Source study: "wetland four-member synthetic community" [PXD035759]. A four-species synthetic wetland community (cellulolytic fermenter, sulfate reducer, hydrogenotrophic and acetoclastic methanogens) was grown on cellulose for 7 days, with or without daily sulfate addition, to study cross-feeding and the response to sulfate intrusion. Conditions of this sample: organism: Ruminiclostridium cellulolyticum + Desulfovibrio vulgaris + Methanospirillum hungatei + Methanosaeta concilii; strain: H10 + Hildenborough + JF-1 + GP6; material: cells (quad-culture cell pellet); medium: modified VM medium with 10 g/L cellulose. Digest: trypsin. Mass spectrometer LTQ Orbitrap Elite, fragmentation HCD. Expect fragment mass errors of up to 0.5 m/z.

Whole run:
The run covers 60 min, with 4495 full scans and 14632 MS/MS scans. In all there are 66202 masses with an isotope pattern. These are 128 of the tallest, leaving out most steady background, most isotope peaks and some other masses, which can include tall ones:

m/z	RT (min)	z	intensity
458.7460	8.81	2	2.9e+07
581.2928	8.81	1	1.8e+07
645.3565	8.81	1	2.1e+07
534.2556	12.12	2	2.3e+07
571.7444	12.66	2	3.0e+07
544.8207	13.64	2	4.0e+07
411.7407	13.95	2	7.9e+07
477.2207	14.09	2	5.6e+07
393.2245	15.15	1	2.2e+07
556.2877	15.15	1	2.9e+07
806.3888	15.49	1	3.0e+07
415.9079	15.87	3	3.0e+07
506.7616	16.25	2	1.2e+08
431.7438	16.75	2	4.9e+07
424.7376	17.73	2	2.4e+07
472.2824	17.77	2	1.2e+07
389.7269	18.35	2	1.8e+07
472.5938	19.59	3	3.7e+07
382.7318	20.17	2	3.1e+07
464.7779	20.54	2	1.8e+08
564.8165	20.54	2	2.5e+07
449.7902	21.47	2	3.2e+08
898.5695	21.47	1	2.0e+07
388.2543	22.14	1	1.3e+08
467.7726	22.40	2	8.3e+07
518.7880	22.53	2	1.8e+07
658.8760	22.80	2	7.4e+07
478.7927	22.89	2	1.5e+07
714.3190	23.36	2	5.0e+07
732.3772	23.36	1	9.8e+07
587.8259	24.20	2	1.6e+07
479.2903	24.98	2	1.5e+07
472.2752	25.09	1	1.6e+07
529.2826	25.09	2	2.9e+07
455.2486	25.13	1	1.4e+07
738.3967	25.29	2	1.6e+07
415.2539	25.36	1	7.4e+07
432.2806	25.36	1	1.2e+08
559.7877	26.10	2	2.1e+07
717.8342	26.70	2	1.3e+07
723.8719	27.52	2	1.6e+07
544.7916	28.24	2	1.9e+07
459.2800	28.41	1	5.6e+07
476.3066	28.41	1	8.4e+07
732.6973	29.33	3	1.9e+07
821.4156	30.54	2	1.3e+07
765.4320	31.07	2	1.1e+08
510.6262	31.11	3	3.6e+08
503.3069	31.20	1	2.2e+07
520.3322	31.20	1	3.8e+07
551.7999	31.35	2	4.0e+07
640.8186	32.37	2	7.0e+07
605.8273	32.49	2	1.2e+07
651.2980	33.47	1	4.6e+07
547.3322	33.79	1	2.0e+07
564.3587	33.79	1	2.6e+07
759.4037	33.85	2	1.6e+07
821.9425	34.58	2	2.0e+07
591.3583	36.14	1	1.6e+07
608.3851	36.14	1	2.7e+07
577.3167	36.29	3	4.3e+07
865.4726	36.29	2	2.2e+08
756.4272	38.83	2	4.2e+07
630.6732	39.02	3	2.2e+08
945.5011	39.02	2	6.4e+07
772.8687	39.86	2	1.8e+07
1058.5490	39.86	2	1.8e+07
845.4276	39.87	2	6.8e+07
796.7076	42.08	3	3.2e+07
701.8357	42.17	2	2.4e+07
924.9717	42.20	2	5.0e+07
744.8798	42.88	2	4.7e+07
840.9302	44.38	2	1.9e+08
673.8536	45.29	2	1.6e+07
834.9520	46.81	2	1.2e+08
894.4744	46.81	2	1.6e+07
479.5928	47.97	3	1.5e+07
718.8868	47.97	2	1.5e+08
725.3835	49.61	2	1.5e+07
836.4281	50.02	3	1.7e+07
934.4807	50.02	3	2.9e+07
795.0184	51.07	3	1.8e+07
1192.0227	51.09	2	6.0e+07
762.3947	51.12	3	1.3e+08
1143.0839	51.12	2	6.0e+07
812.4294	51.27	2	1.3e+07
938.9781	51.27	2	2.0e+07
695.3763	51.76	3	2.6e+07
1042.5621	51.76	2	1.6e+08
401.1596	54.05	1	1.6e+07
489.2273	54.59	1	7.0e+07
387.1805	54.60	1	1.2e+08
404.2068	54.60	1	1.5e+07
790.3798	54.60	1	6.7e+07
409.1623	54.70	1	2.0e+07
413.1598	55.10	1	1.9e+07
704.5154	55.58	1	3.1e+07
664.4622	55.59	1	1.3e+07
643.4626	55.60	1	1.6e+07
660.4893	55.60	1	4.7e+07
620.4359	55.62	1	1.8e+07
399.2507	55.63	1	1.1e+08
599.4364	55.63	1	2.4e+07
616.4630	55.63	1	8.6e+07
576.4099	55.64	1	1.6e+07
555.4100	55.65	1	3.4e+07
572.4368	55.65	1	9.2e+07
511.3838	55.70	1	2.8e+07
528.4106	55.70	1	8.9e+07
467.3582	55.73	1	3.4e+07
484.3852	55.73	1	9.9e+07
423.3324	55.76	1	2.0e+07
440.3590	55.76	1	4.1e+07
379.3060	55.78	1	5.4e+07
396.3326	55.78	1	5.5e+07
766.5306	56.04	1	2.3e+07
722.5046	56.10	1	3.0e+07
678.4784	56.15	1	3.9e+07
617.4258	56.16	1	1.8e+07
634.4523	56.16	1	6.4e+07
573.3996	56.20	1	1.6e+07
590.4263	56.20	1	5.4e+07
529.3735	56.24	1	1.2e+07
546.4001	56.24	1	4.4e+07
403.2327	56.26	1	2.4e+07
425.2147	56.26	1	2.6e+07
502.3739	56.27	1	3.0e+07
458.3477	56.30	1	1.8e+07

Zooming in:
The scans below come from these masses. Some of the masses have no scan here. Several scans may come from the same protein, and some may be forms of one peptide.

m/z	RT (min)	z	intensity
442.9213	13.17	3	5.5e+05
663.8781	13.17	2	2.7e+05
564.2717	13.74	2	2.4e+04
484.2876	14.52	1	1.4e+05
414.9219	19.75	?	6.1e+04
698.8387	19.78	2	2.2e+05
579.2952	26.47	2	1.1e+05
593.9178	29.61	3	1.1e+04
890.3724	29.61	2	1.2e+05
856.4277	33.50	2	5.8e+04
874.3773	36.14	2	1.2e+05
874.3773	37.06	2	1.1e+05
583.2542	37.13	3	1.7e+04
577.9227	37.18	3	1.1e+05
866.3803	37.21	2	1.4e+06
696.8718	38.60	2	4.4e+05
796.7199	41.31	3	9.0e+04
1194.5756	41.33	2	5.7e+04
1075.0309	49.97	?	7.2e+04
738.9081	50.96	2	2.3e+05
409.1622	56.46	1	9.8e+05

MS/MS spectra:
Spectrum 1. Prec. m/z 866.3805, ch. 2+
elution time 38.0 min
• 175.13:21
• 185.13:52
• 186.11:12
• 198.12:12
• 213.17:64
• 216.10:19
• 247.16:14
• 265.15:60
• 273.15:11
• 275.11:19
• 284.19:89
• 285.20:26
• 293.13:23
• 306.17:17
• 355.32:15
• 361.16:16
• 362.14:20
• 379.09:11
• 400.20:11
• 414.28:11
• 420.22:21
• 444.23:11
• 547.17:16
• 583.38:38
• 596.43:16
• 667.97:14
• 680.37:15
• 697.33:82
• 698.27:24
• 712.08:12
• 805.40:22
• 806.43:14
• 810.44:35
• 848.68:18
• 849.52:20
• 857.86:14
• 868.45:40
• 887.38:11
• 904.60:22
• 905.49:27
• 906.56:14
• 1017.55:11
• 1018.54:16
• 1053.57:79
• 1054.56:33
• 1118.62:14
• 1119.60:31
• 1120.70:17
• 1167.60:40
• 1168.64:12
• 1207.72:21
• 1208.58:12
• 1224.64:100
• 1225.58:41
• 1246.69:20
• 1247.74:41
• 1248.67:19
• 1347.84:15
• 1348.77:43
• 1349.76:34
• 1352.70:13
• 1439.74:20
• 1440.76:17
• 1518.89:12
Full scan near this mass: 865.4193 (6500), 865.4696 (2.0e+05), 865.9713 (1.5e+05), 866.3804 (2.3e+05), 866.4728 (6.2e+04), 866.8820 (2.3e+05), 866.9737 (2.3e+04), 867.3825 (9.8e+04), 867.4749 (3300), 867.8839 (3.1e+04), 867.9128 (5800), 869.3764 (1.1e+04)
Peak labels: 175.13 (y1 +R), 306.17 (y2 +M), 420.22 (y3 +N), 583.38 (y4 +Y), 697.33 (y5 +N), 810.44 (y6 +I), 1053.57 (y8 +WG), 1167.60 (y9 +N), 1224.64 (y10 +G), 1352.70 (y11 +Q), 1439.74 (y12 +S), 293.13 (b2 +EY), 680.37 (y5-NH3), 275.11 (b2-H2O), 362.14 (b3-H2O), 905.49 (b8-NH3), 1017.55 (b9-H2O), 1018.54 (b9-NH3), 265.15 (a2), 698.27 (y5 iso1), 906.56 (b8-NH3 iso1), 1054.56 (y8 iso1), 1168.64 (y9 iso1), 1225.58 (y10 iso1), 1440.76 (y12 iso1)
Assignment: EYSQGNWGINYNMR 99%

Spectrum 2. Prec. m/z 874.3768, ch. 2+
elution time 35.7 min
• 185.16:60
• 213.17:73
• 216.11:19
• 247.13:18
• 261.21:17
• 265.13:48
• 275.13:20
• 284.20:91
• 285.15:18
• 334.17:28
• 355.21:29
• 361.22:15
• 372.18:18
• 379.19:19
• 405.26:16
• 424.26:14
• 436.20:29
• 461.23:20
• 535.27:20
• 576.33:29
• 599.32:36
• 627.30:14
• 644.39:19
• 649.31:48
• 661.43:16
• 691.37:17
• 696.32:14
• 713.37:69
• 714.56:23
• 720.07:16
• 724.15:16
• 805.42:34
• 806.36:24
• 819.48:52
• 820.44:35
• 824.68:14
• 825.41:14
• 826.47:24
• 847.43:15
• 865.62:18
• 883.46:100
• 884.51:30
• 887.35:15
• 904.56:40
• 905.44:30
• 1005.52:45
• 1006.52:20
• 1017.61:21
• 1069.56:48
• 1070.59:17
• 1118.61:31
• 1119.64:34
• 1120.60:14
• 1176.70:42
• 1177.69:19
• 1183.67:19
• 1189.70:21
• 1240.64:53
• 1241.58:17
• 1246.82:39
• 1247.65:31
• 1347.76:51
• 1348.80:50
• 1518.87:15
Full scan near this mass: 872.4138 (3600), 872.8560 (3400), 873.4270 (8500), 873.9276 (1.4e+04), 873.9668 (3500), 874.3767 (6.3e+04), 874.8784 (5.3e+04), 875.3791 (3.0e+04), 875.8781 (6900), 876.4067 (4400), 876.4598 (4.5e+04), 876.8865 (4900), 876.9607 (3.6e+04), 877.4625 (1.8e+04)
Compared with scan 1, the neutral mass is about 15.99 Da heavier. Shifted by that mass: scan 1's y3 to 436.20, y4 to 599.32, y5 to 713.37, y6 to 826.47, y8 to 1069.56.
Peak labels: 436.20 (y3 +NM(ox)R), 599.32 (y4 +Y), 713.37 (y5 +N), 826.47 (y6 +I), 883.46 (y7 +G), 1069.56 (y8 +W), 535.27 (y8^2), 1183.67 (y9 +N), 1240.64 (y10 +G), 696.32 (y5-NH3), 275.13 (b2-H2O), 661.43 (b6-H2O), 847.43 (b7-H2O), 265.13 (a2), 865.62 (parent-H2O^2), 714.56 (y5 iso1), 884.51 (y7 iso1), 1070.59 (y8 iso1), 1241.58 (y10 iso1)
Assignment: EYSQGNWGINYNM(ox)R 99%

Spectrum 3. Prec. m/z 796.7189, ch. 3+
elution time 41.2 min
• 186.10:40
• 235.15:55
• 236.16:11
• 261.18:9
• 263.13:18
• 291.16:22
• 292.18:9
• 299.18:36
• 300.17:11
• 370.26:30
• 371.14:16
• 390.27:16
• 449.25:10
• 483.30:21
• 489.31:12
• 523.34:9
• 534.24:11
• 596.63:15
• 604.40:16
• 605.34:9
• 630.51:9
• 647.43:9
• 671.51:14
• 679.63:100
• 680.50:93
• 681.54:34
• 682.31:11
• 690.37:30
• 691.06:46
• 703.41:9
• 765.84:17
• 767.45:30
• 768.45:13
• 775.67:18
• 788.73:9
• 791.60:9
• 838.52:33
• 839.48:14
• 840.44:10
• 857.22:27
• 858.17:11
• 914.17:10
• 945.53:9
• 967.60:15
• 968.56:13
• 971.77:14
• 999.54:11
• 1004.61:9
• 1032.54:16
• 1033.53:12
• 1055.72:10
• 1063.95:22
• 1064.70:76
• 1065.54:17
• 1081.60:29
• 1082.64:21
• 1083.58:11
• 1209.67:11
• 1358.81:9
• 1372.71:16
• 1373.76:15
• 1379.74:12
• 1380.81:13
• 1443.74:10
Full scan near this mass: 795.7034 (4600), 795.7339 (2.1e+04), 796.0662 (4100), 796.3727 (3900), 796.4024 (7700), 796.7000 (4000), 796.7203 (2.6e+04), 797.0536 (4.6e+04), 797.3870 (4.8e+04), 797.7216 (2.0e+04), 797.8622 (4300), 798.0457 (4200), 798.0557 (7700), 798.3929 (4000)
Peak labels: 291.16 (y3 +GSK), 390.27 (y4 +V), 489.31 (y5 +V), 604.40 (y6 +D), 767.45 (y7 +Y), 838.52 (y8 +A), 967.60 (y9 +E), 1081.60 (y10 +N), 1209.67 (y11 +Q), 1372.71 (y12 +Y), 1443.74 (y13 +A), 186.10 (b2 +AN), 299.18 (b3 +I), 370.26 (b4 +A), 483.30 (b5 +I), 945.53 (b9), 999.54 (b10-NH3), 768.45 (y7 iso1), 839.48 (y8 iso1), 1082.64 (y10 iso1), 1373.76 (y12 iso1)
Assignment: ANIAIYNNAAYQNEAYDVVGSK 99%

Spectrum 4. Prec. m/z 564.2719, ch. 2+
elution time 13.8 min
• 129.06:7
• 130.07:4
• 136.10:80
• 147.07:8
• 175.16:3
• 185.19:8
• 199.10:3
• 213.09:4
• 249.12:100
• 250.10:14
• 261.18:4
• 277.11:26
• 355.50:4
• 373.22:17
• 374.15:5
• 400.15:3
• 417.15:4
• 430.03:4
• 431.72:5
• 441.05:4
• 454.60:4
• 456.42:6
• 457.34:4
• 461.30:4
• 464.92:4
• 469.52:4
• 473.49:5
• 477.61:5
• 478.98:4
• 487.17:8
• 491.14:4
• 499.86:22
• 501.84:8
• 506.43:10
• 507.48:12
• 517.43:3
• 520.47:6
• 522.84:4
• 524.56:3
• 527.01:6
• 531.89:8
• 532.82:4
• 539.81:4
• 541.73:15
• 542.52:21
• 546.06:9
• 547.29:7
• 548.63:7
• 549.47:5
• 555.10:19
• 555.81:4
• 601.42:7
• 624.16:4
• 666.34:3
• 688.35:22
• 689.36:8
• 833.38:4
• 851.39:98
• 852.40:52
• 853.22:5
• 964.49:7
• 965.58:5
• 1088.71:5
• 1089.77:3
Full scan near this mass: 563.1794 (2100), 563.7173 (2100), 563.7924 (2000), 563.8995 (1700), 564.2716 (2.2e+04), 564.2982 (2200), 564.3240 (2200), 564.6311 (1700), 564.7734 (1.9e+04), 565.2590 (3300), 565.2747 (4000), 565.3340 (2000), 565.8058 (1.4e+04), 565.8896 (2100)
Peak labels: 147.07 (y1 +K), 373.22 (y3 +PE), 487.17 (y4 +N), 601.42 (y5 +N), 688.35 (y6 +S), 851.39 (y7 +Y), 277.11 (b2 +YI), 129.06 (y1-H2O), 833.38 (y7-H2O), 249.12 (a2), 555.10 (parent-H2O^2), 374.15 (y3 iso1), 689.36 (y6 iso1)
Assignment: YIYSNNPEK 99%

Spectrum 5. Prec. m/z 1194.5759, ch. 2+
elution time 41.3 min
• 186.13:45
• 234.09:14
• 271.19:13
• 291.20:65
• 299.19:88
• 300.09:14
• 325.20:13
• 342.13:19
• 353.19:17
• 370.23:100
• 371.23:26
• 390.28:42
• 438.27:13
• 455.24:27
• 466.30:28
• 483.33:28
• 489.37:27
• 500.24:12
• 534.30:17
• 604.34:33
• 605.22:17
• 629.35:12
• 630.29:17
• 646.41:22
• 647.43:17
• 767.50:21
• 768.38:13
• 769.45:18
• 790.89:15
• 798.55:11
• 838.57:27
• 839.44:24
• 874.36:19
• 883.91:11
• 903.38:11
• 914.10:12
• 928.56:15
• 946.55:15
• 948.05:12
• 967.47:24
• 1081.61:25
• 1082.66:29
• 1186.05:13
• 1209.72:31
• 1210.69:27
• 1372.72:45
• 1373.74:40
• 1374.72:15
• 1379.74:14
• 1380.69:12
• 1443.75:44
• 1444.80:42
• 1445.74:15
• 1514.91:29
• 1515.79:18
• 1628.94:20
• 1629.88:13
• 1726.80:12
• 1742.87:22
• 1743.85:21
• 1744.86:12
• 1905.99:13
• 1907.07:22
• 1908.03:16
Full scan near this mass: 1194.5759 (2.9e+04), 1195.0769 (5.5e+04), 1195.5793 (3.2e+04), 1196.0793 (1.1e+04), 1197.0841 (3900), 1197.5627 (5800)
Same neutral mass as scan 3, at another charge and at about the same time. The peaks in common include that scan's y6, y7, y8, y9, y10, y11, y12 and y13.
Peak labels: 234.09 (y2 +SK), 291.20 (y3 +G), 390.28 (y4 +V), 489.37 (y5 +V), 604.34 (y6 +D), 767.50 (y7 +Y), 838.57 (y8 +A), 967.47 (y9 +E), 1081.61 (y10 +N), 1209.72 (y11 +Q), 1372.72 (y12 +Y), 1443.75 (y13 +A), 1514.91 (y14 +A), 1628.94 (y15 +N), 1742.87 (y16 +N), 1905.99 (y17 +Y), 186.13 (b2 +AN), 299.19 (b3 +I), 370.23 (b4 +A), 483.33 (b5 +I), 646.41 (b6 +Y), 874.36 (b8 +NN), 353.19 (b4-NH3), 466.30 (b5-NH3), 629.35 (b6-NH3), 928.56 (b9-NH3), 271.19 (a3), 371.23 (b4 iso1), 605.22 (y6 iso1), 1210.69 (y11 iso1), 1373.74 (y12 iso1), 1444.80 (y13 iso1), 1515.79 (y14 iso1), 1629.88 (y15 iso1), 1743.85 (y16 iso1)
Assignment: ANIAIYNNAAYQNEAYDVVGSK 99%

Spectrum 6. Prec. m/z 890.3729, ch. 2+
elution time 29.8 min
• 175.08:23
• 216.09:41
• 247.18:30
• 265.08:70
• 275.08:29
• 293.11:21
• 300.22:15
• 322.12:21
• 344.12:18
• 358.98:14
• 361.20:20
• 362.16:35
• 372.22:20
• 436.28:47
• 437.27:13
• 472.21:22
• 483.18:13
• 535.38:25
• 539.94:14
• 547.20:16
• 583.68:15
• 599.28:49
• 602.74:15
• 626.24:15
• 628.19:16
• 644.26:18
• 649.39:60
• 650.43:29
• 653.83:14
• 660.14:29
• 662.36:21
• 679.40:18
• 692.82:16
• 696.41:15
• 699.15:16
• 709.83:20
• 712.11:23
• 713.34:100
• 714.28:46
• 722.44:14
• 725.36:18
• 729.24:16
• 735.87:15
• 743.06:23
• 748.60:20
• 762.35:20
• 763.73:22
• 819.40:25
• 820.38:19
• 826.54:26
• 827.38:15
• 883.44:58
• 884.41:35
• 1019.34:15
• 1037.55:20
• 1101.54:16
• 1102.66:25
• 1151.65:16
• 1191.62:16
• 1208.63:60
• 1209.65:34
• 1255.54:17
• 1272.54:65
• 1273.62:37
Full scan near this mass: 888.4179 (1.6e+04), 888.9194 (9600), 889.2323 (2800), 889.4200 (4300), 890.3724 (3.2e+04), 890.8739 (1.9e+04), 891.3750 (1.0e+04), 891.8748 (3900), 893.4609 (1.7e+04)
Compared with scan 2, this peptide measures about 31.99 Da heavier. Recurring here: that scan's y3, y4, y5, y6 and y7. Shifted by that mass: scan 2's y8 to 1101.54, y10 to 1272.54.
Peak labels: 175.08 (y1 +R), 322.12 (y2 +M(ox)), 436.28 (y3 +N), 599.28 (y4 +Y), 713.34 (y5 +N), 826.54 (y6 +I), 883.44 (y7 +G), 1101.54 (y8 +W(diox)), 1272.54 (y10 +GN), 293.11 (b2 +EY), 679.40 (b6), 1255.54 (y10-NH3), 275.08 (b2-H2O), 362.16 (b3-H2O), 547.20 (b5-H2O), 662.36 (b6-NH3), 265.08 (a2), 437.27 (y3 iso1), 714.28 (y5 iso1), 827.38 (y6 iso1), 884.41 (y7 iso1), 1273.62 (y10 iso1)
Assignment: EYSQGNW(diox)GINYNM(ox)R 90%

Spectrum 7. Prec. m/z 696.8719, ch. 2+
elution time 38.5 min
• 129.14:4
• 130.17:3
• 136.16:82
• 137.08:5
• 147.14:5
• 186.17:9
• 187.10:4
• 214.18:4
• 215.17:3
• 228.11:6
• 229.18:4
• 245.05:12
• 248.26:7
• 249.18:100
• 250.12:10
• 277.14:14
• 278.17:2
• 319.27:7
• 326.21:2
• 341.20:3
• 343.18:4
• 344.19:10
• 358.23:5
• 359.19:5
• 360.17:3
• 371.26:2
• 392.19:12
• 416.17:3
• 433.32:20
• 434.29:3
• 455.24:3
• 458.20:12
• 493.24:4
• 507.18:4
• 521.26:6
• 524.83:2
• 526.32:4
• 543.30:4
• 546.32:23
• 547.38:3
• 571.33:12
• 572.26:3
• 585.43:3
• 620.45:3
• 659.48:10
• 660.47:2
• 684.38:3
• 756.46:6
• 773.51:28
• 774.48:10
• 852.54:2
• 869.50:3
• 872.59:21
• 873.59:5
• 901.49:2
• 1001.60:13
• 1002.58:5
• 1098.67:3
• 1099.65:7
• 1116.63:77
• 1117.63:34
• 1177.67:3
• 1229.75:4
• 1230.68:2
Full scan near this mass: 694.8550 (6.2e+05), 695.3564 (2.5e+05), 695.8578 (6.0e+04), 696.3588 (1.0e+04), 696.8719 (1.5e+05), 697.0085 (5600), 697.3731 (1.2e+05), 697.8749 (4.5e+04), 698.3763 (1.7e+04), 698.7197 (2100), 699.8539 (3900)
Peak labels: 147.14 (y1 +K), 248.26 (y2 +T), 319.27 (y3 +A), 433.32 (y4 +N), 546.32 (y5 +L), 659.48 (y6 +I), 773.51 (y7 +N), 872.59 (y8 +V), 1001.60 (y9 +E), 1116.63 (y10 +D), 277.14 (b2 +YI), 392.19 (b3 +D), 521.26 (b4 +E), 620.45 (b5 +V), 129.14 (y1-H2O), 416.17 (y4-NH3), 756.46 (y7-NH3), 1098.67 (y10-H2O), 1099.65 (y10-NH3), 249.18 (a2), 493.24 (a4), 434.29 (y4 iso1), 547.38 (y5 iso1), 660.47 (y6 iso1), 774.48 (y7 iso1), 873.59 (y8 iso1), 1002.58 (y9 iso1), 1117.63 (y10 iso1)
Assignment: YIDEVNILNATK 99%

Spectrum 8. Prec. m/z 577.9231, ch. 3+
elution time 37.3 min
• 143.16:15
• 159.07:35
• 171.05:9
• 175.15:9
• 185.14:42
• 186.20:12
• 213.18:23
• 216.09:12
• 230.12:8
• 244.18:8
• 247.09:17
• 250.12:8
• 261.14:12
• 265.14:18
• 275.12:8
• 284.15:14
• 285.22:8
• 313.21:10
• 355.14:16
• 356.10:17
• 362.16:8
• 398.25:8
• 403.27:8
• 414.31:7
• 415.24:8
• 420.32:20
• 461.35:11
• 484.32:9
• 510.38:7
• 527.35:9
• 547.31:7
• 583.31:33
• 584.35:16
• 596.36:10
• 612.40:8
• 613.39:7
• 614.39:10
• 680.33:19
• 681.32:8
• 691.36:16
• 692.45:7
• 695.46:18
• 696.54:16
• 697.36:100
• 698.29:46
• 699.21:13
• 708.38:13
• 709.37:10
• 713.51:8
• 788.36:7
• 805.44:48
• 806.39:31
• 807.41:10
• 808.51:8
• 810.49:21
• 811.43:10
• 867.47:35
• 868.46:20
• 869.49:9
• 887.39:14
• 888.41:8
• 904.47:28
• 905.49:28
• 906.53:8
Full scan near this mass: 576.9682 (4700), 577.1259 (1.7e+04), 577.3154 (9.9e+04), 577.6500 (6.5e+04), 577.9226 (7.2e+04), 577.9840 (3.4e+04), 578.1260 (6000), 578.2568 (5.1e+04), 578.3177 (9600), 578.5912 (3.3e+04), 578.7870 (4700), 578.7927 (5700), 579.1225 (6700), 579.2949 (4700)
The same neutral mass as scan 1, in a different charge state. Shared peaks include that scan's y1, y3, y4, y5 and y6.
Peak labels: 175.15 (y1 +R), 420.32 (y3 +NM), 583.31 (y4 +Y), 697.36 (y5 +N), 810.49 (y6 +I), 867.47 (y7 +G), 527.35 (y8^2 +W), 403.27 (y3-NH3), 680.33 (y5-NH3), 275.12 (b2-H2O), 362.16 (b3-H2O), 547.31 (b5-H2O), 265.14 (a2), 159.07 (immonium W), 681.32 (y5-NH3 iso1), 698.29 (y5 iso1), 811.43 (y6 iso1), 868.46 (y7 iso1)
Assignment: EYSQGNWGINYNMR 99%

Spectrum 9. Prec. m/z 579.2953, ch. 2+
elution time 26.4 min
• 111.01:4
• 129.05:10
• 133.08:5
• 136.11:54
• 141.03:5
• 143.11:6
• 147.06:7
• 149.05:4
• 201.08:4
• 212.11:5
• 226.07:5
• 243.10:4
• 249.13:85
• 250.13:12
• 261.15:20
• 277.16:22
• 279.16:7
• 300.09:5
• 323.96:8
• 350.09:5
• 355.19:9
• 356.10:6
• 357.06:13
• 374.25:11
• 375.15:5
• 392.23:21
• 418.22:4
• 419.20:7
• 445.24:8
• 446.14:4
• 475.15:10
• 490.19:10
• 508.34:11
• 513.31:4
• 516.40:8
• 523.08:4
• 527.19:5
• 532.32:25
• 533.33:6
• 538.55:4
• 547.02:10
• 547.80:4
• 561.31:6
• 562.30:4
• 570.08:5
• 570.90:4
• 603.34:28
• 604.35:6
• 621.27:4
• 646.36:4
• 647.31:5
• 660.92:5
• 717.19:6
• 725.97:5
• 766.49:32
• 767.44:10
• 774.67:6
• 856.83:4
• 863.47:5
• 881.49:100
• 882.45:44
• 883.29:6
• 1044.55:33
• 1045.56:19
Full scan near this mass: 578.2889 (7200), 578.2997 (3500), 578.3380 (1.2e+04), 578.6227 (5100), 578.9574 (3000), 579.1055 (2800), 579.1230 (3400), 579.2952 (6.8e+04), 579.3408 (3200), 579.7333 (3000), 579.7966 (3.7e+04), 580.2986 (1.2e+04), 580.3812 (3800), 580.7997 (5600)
Peak labels: 147.06 (y1 +K), 261.15 (y2 +N), 374.25 (y3 +I), 445.24 (y4 +A), 532.32 (y5 +S), 603.34 (y6 +A), 766.49 (y7 +Y), 881.49 (y8 +D), 1044.55 (y9 +Y), 277.16 (b2 +IY), 392.23 (b3 +D), 129.05 (y1-H2O), 243.10 (y2-H2O), 863.47 (y8-H2O), 249.13 (a2), 527.19 (a4), 136.11 (immonium Y), 533.33 (y5 iso1), 604.35 (y6 iso1), 767.44 (y7 iso1), 882.45 (y8 iso1), 1045.56 (y9 iso1)
Assignment: IYDYASAINK 99%

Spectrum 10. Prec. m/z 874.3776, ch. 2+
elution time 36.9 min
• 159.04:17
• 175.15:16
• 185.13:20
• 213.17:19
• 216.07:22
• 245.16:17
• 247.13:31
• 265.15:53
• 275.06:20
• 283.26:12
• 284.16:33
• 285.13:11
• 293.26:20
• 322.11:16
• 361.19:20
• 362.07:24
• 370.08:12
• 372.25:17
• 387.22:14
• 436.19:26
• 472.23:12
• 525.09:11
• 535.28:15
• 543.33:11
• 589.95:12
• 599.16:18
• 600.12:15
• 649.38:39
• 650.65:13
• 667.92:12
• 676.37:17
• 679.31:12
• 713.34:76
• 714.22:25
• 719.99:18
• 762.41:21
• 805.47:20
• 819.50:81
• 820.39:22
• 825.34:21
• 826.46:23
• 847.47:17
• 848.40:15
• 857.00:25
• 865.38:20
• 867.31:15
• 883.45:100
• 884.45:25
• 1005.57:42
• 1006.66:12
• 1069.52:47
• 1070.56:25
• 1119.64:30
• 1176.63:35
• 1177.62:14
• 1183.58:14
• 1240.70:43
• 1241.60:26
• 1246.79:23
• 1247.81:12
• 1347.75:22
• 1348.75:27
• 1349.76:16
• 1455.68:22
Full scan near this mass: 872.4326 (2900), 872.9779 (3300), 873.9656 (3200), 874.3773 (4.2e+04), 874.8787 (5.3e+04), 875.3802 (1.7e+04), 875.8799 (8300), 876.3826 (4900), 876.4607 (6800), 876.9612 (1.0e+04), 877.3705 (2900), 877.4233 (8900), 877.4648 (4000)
The same precursor as scan 2. Shared peaks include that scan's y4, y5, y6, y7, y8, y8^2, y9 and y10.
Peak labels: 175.15 (y1 +R), 322.11 (y2 +M(ox)), 436.19 (y3 +N), 599.16 (y4 +Y), 713.34 (y5 +N), 826.46 (y6 +I), 883.45 (y7 +G), 1069.52 (y8 +W), 535.28 (y8^2), 1183.58 (y9 +N), 1240.70 (y10 +G), 1455.68 (y12 +SQ), 293.26 (b2 +EY), 679.31 (b6), 275.06 (b2-H2O), 362.07 (b3-H2O), 847.47 (b7-H2O), 265.15 (a2), 159.04 (immonium W), 714.22 (y5 iso1), 884.45 (y7 iso1), 1070.56 (y8 iso1), 1241.60 (y10 iso1)
Assignment: EYSQGNWGINYNM(ox)R 99%

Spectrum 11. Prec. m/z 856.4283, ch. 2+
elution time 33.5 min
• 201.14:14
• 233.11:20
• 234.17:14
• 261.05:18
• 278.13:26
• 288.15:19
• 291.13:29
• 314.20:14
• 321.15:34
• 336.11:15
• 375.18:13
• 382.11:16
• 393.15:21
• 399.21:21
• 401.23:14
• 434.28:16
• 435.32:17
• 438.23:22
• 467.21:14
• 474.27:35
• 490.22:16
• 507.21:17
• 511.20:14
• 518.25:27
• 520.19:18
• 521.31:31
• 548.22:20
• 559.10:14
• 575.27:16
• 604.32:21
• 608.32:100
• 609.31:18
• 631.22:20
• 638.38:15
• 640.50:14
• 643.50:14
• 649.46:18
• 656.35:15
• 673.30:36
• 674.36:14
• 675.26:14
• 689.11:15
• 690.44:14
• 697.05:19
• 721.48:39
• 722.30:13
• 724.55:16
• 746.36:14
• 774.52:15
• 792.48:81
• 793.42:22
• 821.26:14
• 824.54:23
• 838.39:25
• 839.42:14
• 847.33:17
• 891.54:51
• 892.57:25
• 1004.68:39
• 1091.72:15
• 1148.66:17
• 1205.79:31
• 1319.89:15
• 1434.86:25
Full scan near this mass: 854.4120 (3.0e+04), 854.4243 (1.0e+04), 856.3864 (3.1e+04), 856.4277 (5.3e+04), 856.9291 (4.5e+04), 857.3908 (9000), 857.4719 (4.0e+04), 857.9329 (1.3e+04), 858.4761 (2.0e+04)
Peak labels: 234.17 (y2 +SK), 321.15 (y3 +S), 434.28 (y4 +I), 521.31 (y5 +S), 608.32 (y6 +S), 721.48 (y7 +I), 792.48 (y8 +A), 891.54 (y9 +V), 1004.68 (y10 +I), 1091.72 (y11 +S), 1148.66 (y12 +G), 1205.79 (y13 +G), 1434.86 (y15 +DN), 278.13 (b2 +YN), 393.15 (b3 +D), 507.21 (b4 +N), 821.26 (b8), 261.05 (b2-NH3), 375.18 (b3-H2O), 490.22 (b4-NH3), 604.32 (b6-NH3), 847.33 (parent-H2O^2), 609.31 (y6 iso1), 722.30 (y7 iso1), 793.42 (y8 iso1), 892.57 (y9 iso1)
Assignment: YNDNGGSIVAISSISSK 99%

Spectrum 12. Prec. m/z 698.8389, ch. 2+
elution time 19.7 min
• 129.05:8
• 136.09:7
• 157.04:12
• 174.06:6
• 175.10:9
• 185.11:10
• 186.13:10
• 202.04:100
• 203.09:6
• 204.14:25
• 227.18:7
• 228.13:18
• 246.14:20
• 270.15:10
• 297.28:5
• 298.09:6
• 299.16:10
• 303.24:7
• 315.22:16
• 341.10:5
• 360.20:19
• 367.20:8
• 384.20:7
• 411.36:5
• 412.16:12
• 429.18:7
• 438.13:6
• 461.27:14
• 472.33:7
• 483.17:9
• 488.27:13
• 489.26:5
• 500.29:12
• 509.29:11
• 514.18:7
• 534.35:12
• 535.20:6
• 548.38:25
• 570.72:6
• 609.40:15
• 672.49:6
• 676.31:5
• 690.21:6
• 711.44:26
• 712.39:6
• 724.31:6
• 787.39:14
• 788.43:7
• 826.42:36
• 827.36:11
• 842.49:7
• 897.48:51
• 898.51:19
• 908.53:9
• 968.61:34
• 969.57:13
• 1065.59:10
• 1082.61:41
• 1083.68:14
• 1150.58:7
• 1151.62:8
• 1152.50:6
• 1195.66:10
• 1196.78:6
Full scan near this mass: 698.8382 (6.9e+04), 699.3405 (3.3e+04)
Peak labels: 204.14 (y2 +GK), 303.24 (y3 +V), 360.20 (y4 +G), 461.27 (y5 +T), 548.38 (y6 +S), 711.44 (y7 +Y), 826.42 (y8 +D), 897.48 (y9 +A), 968.61 (y10 +A), 1082.61 (y11 +N), 1195.66 (y12 +L), 202.04 (b2 +SN), 315.22 (b3 +L), 429.18 (b4 +N), 500.29 (b5 +A), 129.05 (y1-H2O), 1065.59 (y11-NH3), 185.11 (b2-NH3), 297.28 (b3-H2O), 298.09 (b3-NH3), 411.36 (b4-H2O), 412.16 (b4-NH3), 483.17 (b5-NH3), 174.06 (a2), 472.33 (a5), 136.09 (immonium Y), 712.39 (y7 iso1), 827.36 (y8 iso1), 898.51 (y9 iso1), 969.57 (y10 iso1), 1083.68 (y11 iso1), 1196.78 (y12 iso1)
Assignment: SNLNAADYSTGVGK 99%

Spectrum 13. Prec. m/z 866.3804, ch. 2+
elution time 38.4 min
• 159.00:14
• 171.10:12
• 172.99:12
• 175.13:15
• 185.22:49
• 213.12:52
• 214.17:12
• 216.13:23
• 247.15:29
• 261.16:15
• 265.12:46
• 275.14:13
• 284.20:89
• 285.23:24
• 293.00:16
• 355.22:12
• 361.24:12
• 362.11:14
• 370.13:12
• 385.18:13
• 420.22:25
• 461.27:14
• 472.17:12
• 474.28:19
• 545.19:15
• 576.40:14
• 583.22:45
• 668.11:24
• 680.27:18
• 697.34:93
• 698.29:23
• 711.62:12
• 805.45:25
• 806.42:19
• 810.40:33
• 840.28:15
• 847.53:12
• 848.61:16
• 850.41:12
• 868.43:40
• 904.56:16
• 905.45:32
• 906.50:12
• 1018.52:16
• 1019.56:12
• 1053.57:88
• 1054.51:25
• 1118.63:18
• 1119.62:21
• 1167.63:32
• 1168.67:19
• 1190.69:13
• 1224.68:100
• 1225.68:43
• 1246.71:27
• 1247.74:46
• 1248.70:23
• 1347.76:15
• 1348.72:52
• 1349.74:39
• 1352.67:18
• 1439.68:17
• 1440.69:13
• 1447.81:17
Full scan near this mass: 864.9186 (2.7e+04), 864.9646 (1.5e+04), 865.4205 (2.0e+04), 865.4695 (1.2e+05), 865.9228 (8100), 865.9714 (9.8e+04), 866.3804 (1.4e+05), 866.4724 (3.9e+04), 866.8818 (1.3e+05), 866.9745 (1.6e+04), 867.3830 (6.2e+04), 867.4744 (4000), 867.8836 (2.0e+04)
Same precursor as scan 1 and at about the same time. Recurring here: that scan's y4, y5, y6, y8, y9, y10, y11 and y12.
Peak labels: 175.13 (y1 +R), 420.22 (y3 +NM), 583.22 (y4 +Y), 697.34 (y5 +N), 810.40 (y6 +I), 1053.57 (y8 +WG), 1167.63 (y9 +N), 1224.68 (y10 +G), 1352.67 (y11 +Q), 1439.68 (y12 +S), 293.00 (b2 +EY), 680.27 (y5-NH3), 850.41 (y7-NH3), 275.14 (b2-H2O), 362.11 (b3-H2O), 1018.52 (b9-NH3), 265.12 (a2), 159.00 (immonium W), 698.29 (y5 iso1), 1019.56 (b9-NH3 iso1), 1054.51 (y8 iso1), 1168.67 (y9 iso1), 1225.68 (y10 iso1), 1440.69 (y12 iso1)
Assignment: EYSQGNWGINYNMR 99%

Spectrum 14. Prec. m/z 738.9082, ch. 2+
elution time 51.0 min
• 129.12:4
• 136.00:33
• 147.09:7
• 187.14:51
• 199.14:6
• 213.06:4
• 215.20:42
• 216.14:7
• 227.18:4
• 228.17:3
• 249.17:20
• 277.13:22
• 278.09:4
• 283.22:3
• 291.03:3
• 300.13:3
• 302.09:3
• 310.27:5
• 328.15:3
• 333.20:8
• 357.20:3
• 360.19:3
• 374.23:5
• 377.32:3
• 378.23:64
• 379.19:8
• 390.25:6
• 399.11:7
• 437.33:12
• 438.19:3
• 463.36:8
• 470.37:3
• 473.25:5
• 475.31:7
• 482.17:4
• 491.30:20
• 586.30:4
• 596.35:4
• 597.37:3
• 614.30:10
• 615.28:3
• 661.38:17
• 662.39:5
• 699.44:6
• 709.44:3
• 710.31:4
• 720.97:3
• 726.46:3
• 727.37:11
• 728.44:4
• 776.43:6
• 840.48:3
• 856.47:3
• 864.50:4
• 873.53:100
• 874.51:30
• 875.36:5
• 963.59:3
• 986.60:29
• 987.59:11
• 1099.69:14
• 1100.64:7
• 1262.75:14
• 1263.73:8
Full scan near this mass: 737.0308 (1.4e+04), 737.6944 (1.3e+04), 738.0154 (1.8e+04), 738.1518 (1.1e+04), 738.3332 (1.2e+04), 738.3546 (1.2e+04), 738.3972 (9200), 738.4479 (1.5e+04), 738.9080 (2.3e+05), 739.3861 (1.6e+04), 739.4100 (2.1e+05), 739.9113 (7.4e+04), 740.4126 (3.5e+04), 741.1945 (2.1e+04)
Peak labels: 147.09 (y1 +K), 374.23 (y3 +NI), 475.31 (y4 +T), 661.38 (y5 +W), 776.43 (y6 +D), 873.53 (y7 +P), 437.33 (y7^2), 986.60 (y8 +I), 1099.69 (y9 +I), 1262.75 (y10 +Y), 215.20 (b2 +TL), 378.23 (b3 +Y), 491.30 (b4 +I), 129.12 (y1-H2O), 357.20 (y3-NH3), 856.47 (y7-NH3), 360.19 (b3-H2O), 473.25 (b4-H2O), 187.14 (a2), 463.36 (a4), 136.00 (immonium Y), 379.19 (b3 iso1), 662.39 (y5 iso1), 874.51 (y7 iso1), 987.59 (y8 iso1), 1100.64 (y9 iso1), 1263.73 (y10 iso1)
Assignment: TLYIIPDWTNIK 99%

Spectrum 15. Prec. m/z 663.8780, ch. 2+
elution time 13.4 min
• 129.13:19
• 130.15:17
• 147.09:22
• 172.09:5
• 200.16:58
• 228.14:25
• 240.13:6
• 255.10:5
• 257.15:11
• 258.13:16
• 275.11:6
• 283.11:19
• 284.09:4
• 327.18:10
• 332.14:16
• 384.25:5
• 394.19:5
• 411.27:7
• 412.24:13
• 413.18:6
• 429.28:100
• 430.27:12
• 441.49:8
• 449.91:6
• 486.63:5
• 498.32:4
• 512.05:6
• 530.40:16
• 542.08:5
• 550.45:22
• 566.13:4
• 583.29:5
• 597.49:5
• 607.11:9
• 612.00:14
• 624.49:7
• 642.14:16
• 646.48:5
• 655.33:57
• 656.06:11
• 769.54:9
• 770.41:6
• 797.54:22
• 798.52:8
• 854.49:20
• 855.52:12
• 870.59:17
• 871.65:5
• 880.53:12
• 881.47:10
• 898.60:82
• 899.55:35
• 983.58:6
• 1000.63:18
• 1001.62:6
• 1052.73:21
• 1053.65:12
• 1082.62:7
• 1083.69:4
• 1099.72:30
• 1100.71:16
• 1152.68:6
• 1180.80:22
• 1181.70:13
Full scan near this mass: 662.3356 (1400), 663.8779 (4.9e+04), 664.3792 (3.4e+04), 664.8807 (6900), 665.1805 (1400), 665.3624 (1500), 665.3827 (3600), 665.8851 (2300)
Peak labels: 147.09 (y1 +K), 275.11 (y2 +Q), 332.14 (y3 +G), 429.28 (y4 +P), 530.40 (y5 +T), 1000.63 (y9), 1099.72 (y10 +V), 550.45 (y10^2), 607.11 (y11^2 +I), 228.14 (b2 +NI), 327.18 (b3 +V), 597.49 (b5 +NR), 797.54 (b7 +TV), 898.60 (b8 +T), 449.91 (b8^2), 498.32 (b9^2 +P), 1052.73 (b10 +G), 1180.80 (b11 +Q), 129.13 (y1-H2O), 257.15 (y2-H2O), 258.13 (y2-NH3), 411.27 (y4-H2O), 412.24 (y4-NH3), 983.58 (y9-NH3), 1082.62 (y10-NH3), 880.53 (b8-H2O), 200.16 (a2), 769.54 (a7), 870.59 (a8), 1152.68 (a11), 655.33 (parent-H2O^2), 430.27 (y4 iso1), 798.52 (b7 iso1), 899.55 (b8 iso1), 1001.62 (y9 iso1), 1053.65 (b10 iso1), 1083.69 (y10-NH3 iso1), 1100.71 (y10 iso1), 1181.70 (b11 iso1)
Assignment: NIVNRTVTPGQK 99%

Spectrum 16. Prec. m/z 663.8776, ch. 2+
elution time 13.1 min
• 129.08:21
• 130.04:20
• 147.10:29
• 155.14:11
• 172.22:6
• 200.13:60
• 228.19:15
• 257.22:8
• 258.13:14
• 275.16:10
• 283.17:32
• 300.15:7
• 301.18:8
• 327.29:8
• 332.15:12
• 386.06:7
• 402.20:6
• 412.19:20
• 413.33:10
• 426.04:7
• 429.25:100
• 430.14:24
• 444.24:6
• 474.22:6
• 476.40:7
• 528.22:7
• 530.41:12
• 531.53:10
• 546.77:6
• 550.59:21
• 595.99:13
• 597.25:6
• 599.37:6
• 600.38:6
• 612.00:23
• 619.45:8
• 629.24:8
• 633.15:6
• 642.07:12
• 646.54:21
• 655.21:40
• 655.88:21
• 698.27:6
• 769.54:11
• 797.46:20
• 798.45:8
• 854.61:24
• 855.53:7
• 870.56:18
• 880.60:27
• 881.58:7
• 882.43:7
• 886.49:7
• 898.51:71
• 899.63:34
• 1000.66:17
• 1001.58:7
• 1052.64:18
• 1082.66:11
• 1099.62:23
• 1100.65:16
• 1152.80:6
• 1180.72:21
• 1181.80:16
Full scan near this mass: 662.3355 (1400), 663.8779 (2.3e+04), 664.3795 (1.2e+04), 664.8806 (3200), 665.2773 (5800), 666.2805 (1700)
Same precursor as scan 15 and at about the same time. The peaks in common include scan 15's y1, y2, y3, y4, y5, y9, y10 and y10^2.
Peak labels: 147.10 (y1 +K), 275.16 (y2 +Q), 332.15 (y3 +G), 429.25 (y4 +P), 530.41 (y5 +T), 629.24 (y6 +V), 886.49 (y8 +RT), 444.24 (y8^2), 1000.66 (y9 +N), 1099.62 (y10 +V), 550.59 (y10^2), 228.19 (b2 +NI), 327.29 (b3 +V), 597.25 (b5 +NR), 698.27 (b6 +T), 797.46 (b7 +V), 898.51 (b8 +T), 1052.64 (b10 +PG), 1180.72 (b11 +Q), 129.08 (y1-H2O), 257.22 (y2-H2O), 258.13 (y2-NH3), 412.19 (y4-NH3), 1082.66 (y10-NH3), 880.60 (b8-H2O), 200.13 (a2), 870.56 (a8), 655.21 (parent-H2O^2), 430.14 (y4 iso1), 798.45 (b7 iso1), 899.63 (b8 iso1), 1001.58 (y9 iso1), 1100.65 (y10 iso1), 1181.80 (b11 iso1)
Assignment: NIVNRTVTPGQK 99%

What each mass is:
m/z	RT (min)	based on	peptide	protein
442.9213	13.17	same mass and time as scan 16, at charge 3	NIVNRTVTPGQK	Uncharacterized protein (B8I7L6)
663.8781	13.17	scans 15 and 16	NIVNRTVTPGQK	Uncharacterized protein (B8I7L6)
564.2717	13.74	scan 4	YIYSNNPEK	Uncharacterized protein (B8I7L6)
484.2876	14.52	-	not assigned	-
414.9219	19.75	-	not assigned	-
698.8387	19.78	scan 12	SNLNAADYSTGVGK	Uncharacterized protein (B8I7L6)
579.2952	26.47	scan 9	IYDYASAINK	Uncharacterized protein (B8I7L6)
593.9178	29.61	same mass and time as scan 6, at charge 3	EYSQGNW(diox)GINYNM(ox)R	Uncharacterized protein (B8I7L6)
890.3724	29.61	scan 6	EYSQGNW(diox)GINYNM(ox)R	Uncharacterized protein (B8I7L6)
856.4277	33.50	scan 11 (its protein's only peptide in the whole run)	YNDNGGSIVAISSISSK	Short-chain dehydrogenase/reductase SDR (B8I0J6) (rests on one peptide)
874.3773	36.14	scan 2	EYSQGNWGINYNM(ox)R	Uncharacterized protein (B8I7L6)
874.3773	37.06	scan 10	EYSQGNWGINYNM(ox)R	Uncharacterized protein (B8I7L6)
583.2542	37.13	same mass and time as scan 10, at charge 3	EYSQGNWGINYNM(ox)R	Uncharacterized protein (B8I7L6)
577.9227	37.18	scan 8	EYSQGNWGINYNMR	Uncharacterized protein (B8I7L6)
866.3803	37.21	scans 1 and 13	EYSQGNWGINYNMR	Uncharacterized protein (B8I7L6)
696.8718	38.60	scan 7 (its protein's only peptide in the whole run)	YIDEVNILNATK	rnhB (rests on one peptide)
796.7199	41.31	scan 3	ANIAIYNNAAYQNEAYDVVGSK	Uncharacterized protein (B8I7L6)
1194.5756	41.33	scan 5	ANIAIYNNAAYQNEAYDVVGSK	Uncharacterized protein (B8I7L6)
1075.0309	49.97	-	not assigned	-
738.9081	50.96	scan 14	TLYIIPDWTNIK	Uncharacterized protein (B8I7L6)
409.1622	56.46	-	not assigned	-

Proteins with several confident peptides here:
- Scans 1, 2, 3, 4, 5, 6, 8, 9, 10, 12, 13, 14, 15 and 16: 7 peptides of Uncharacterized protein (Ccel_2789, B8I7L6). These scans cover residues 44-52, 65-76, 105-126, 153-166, 218-227, 268-281 and 289-300 of its 370 residues.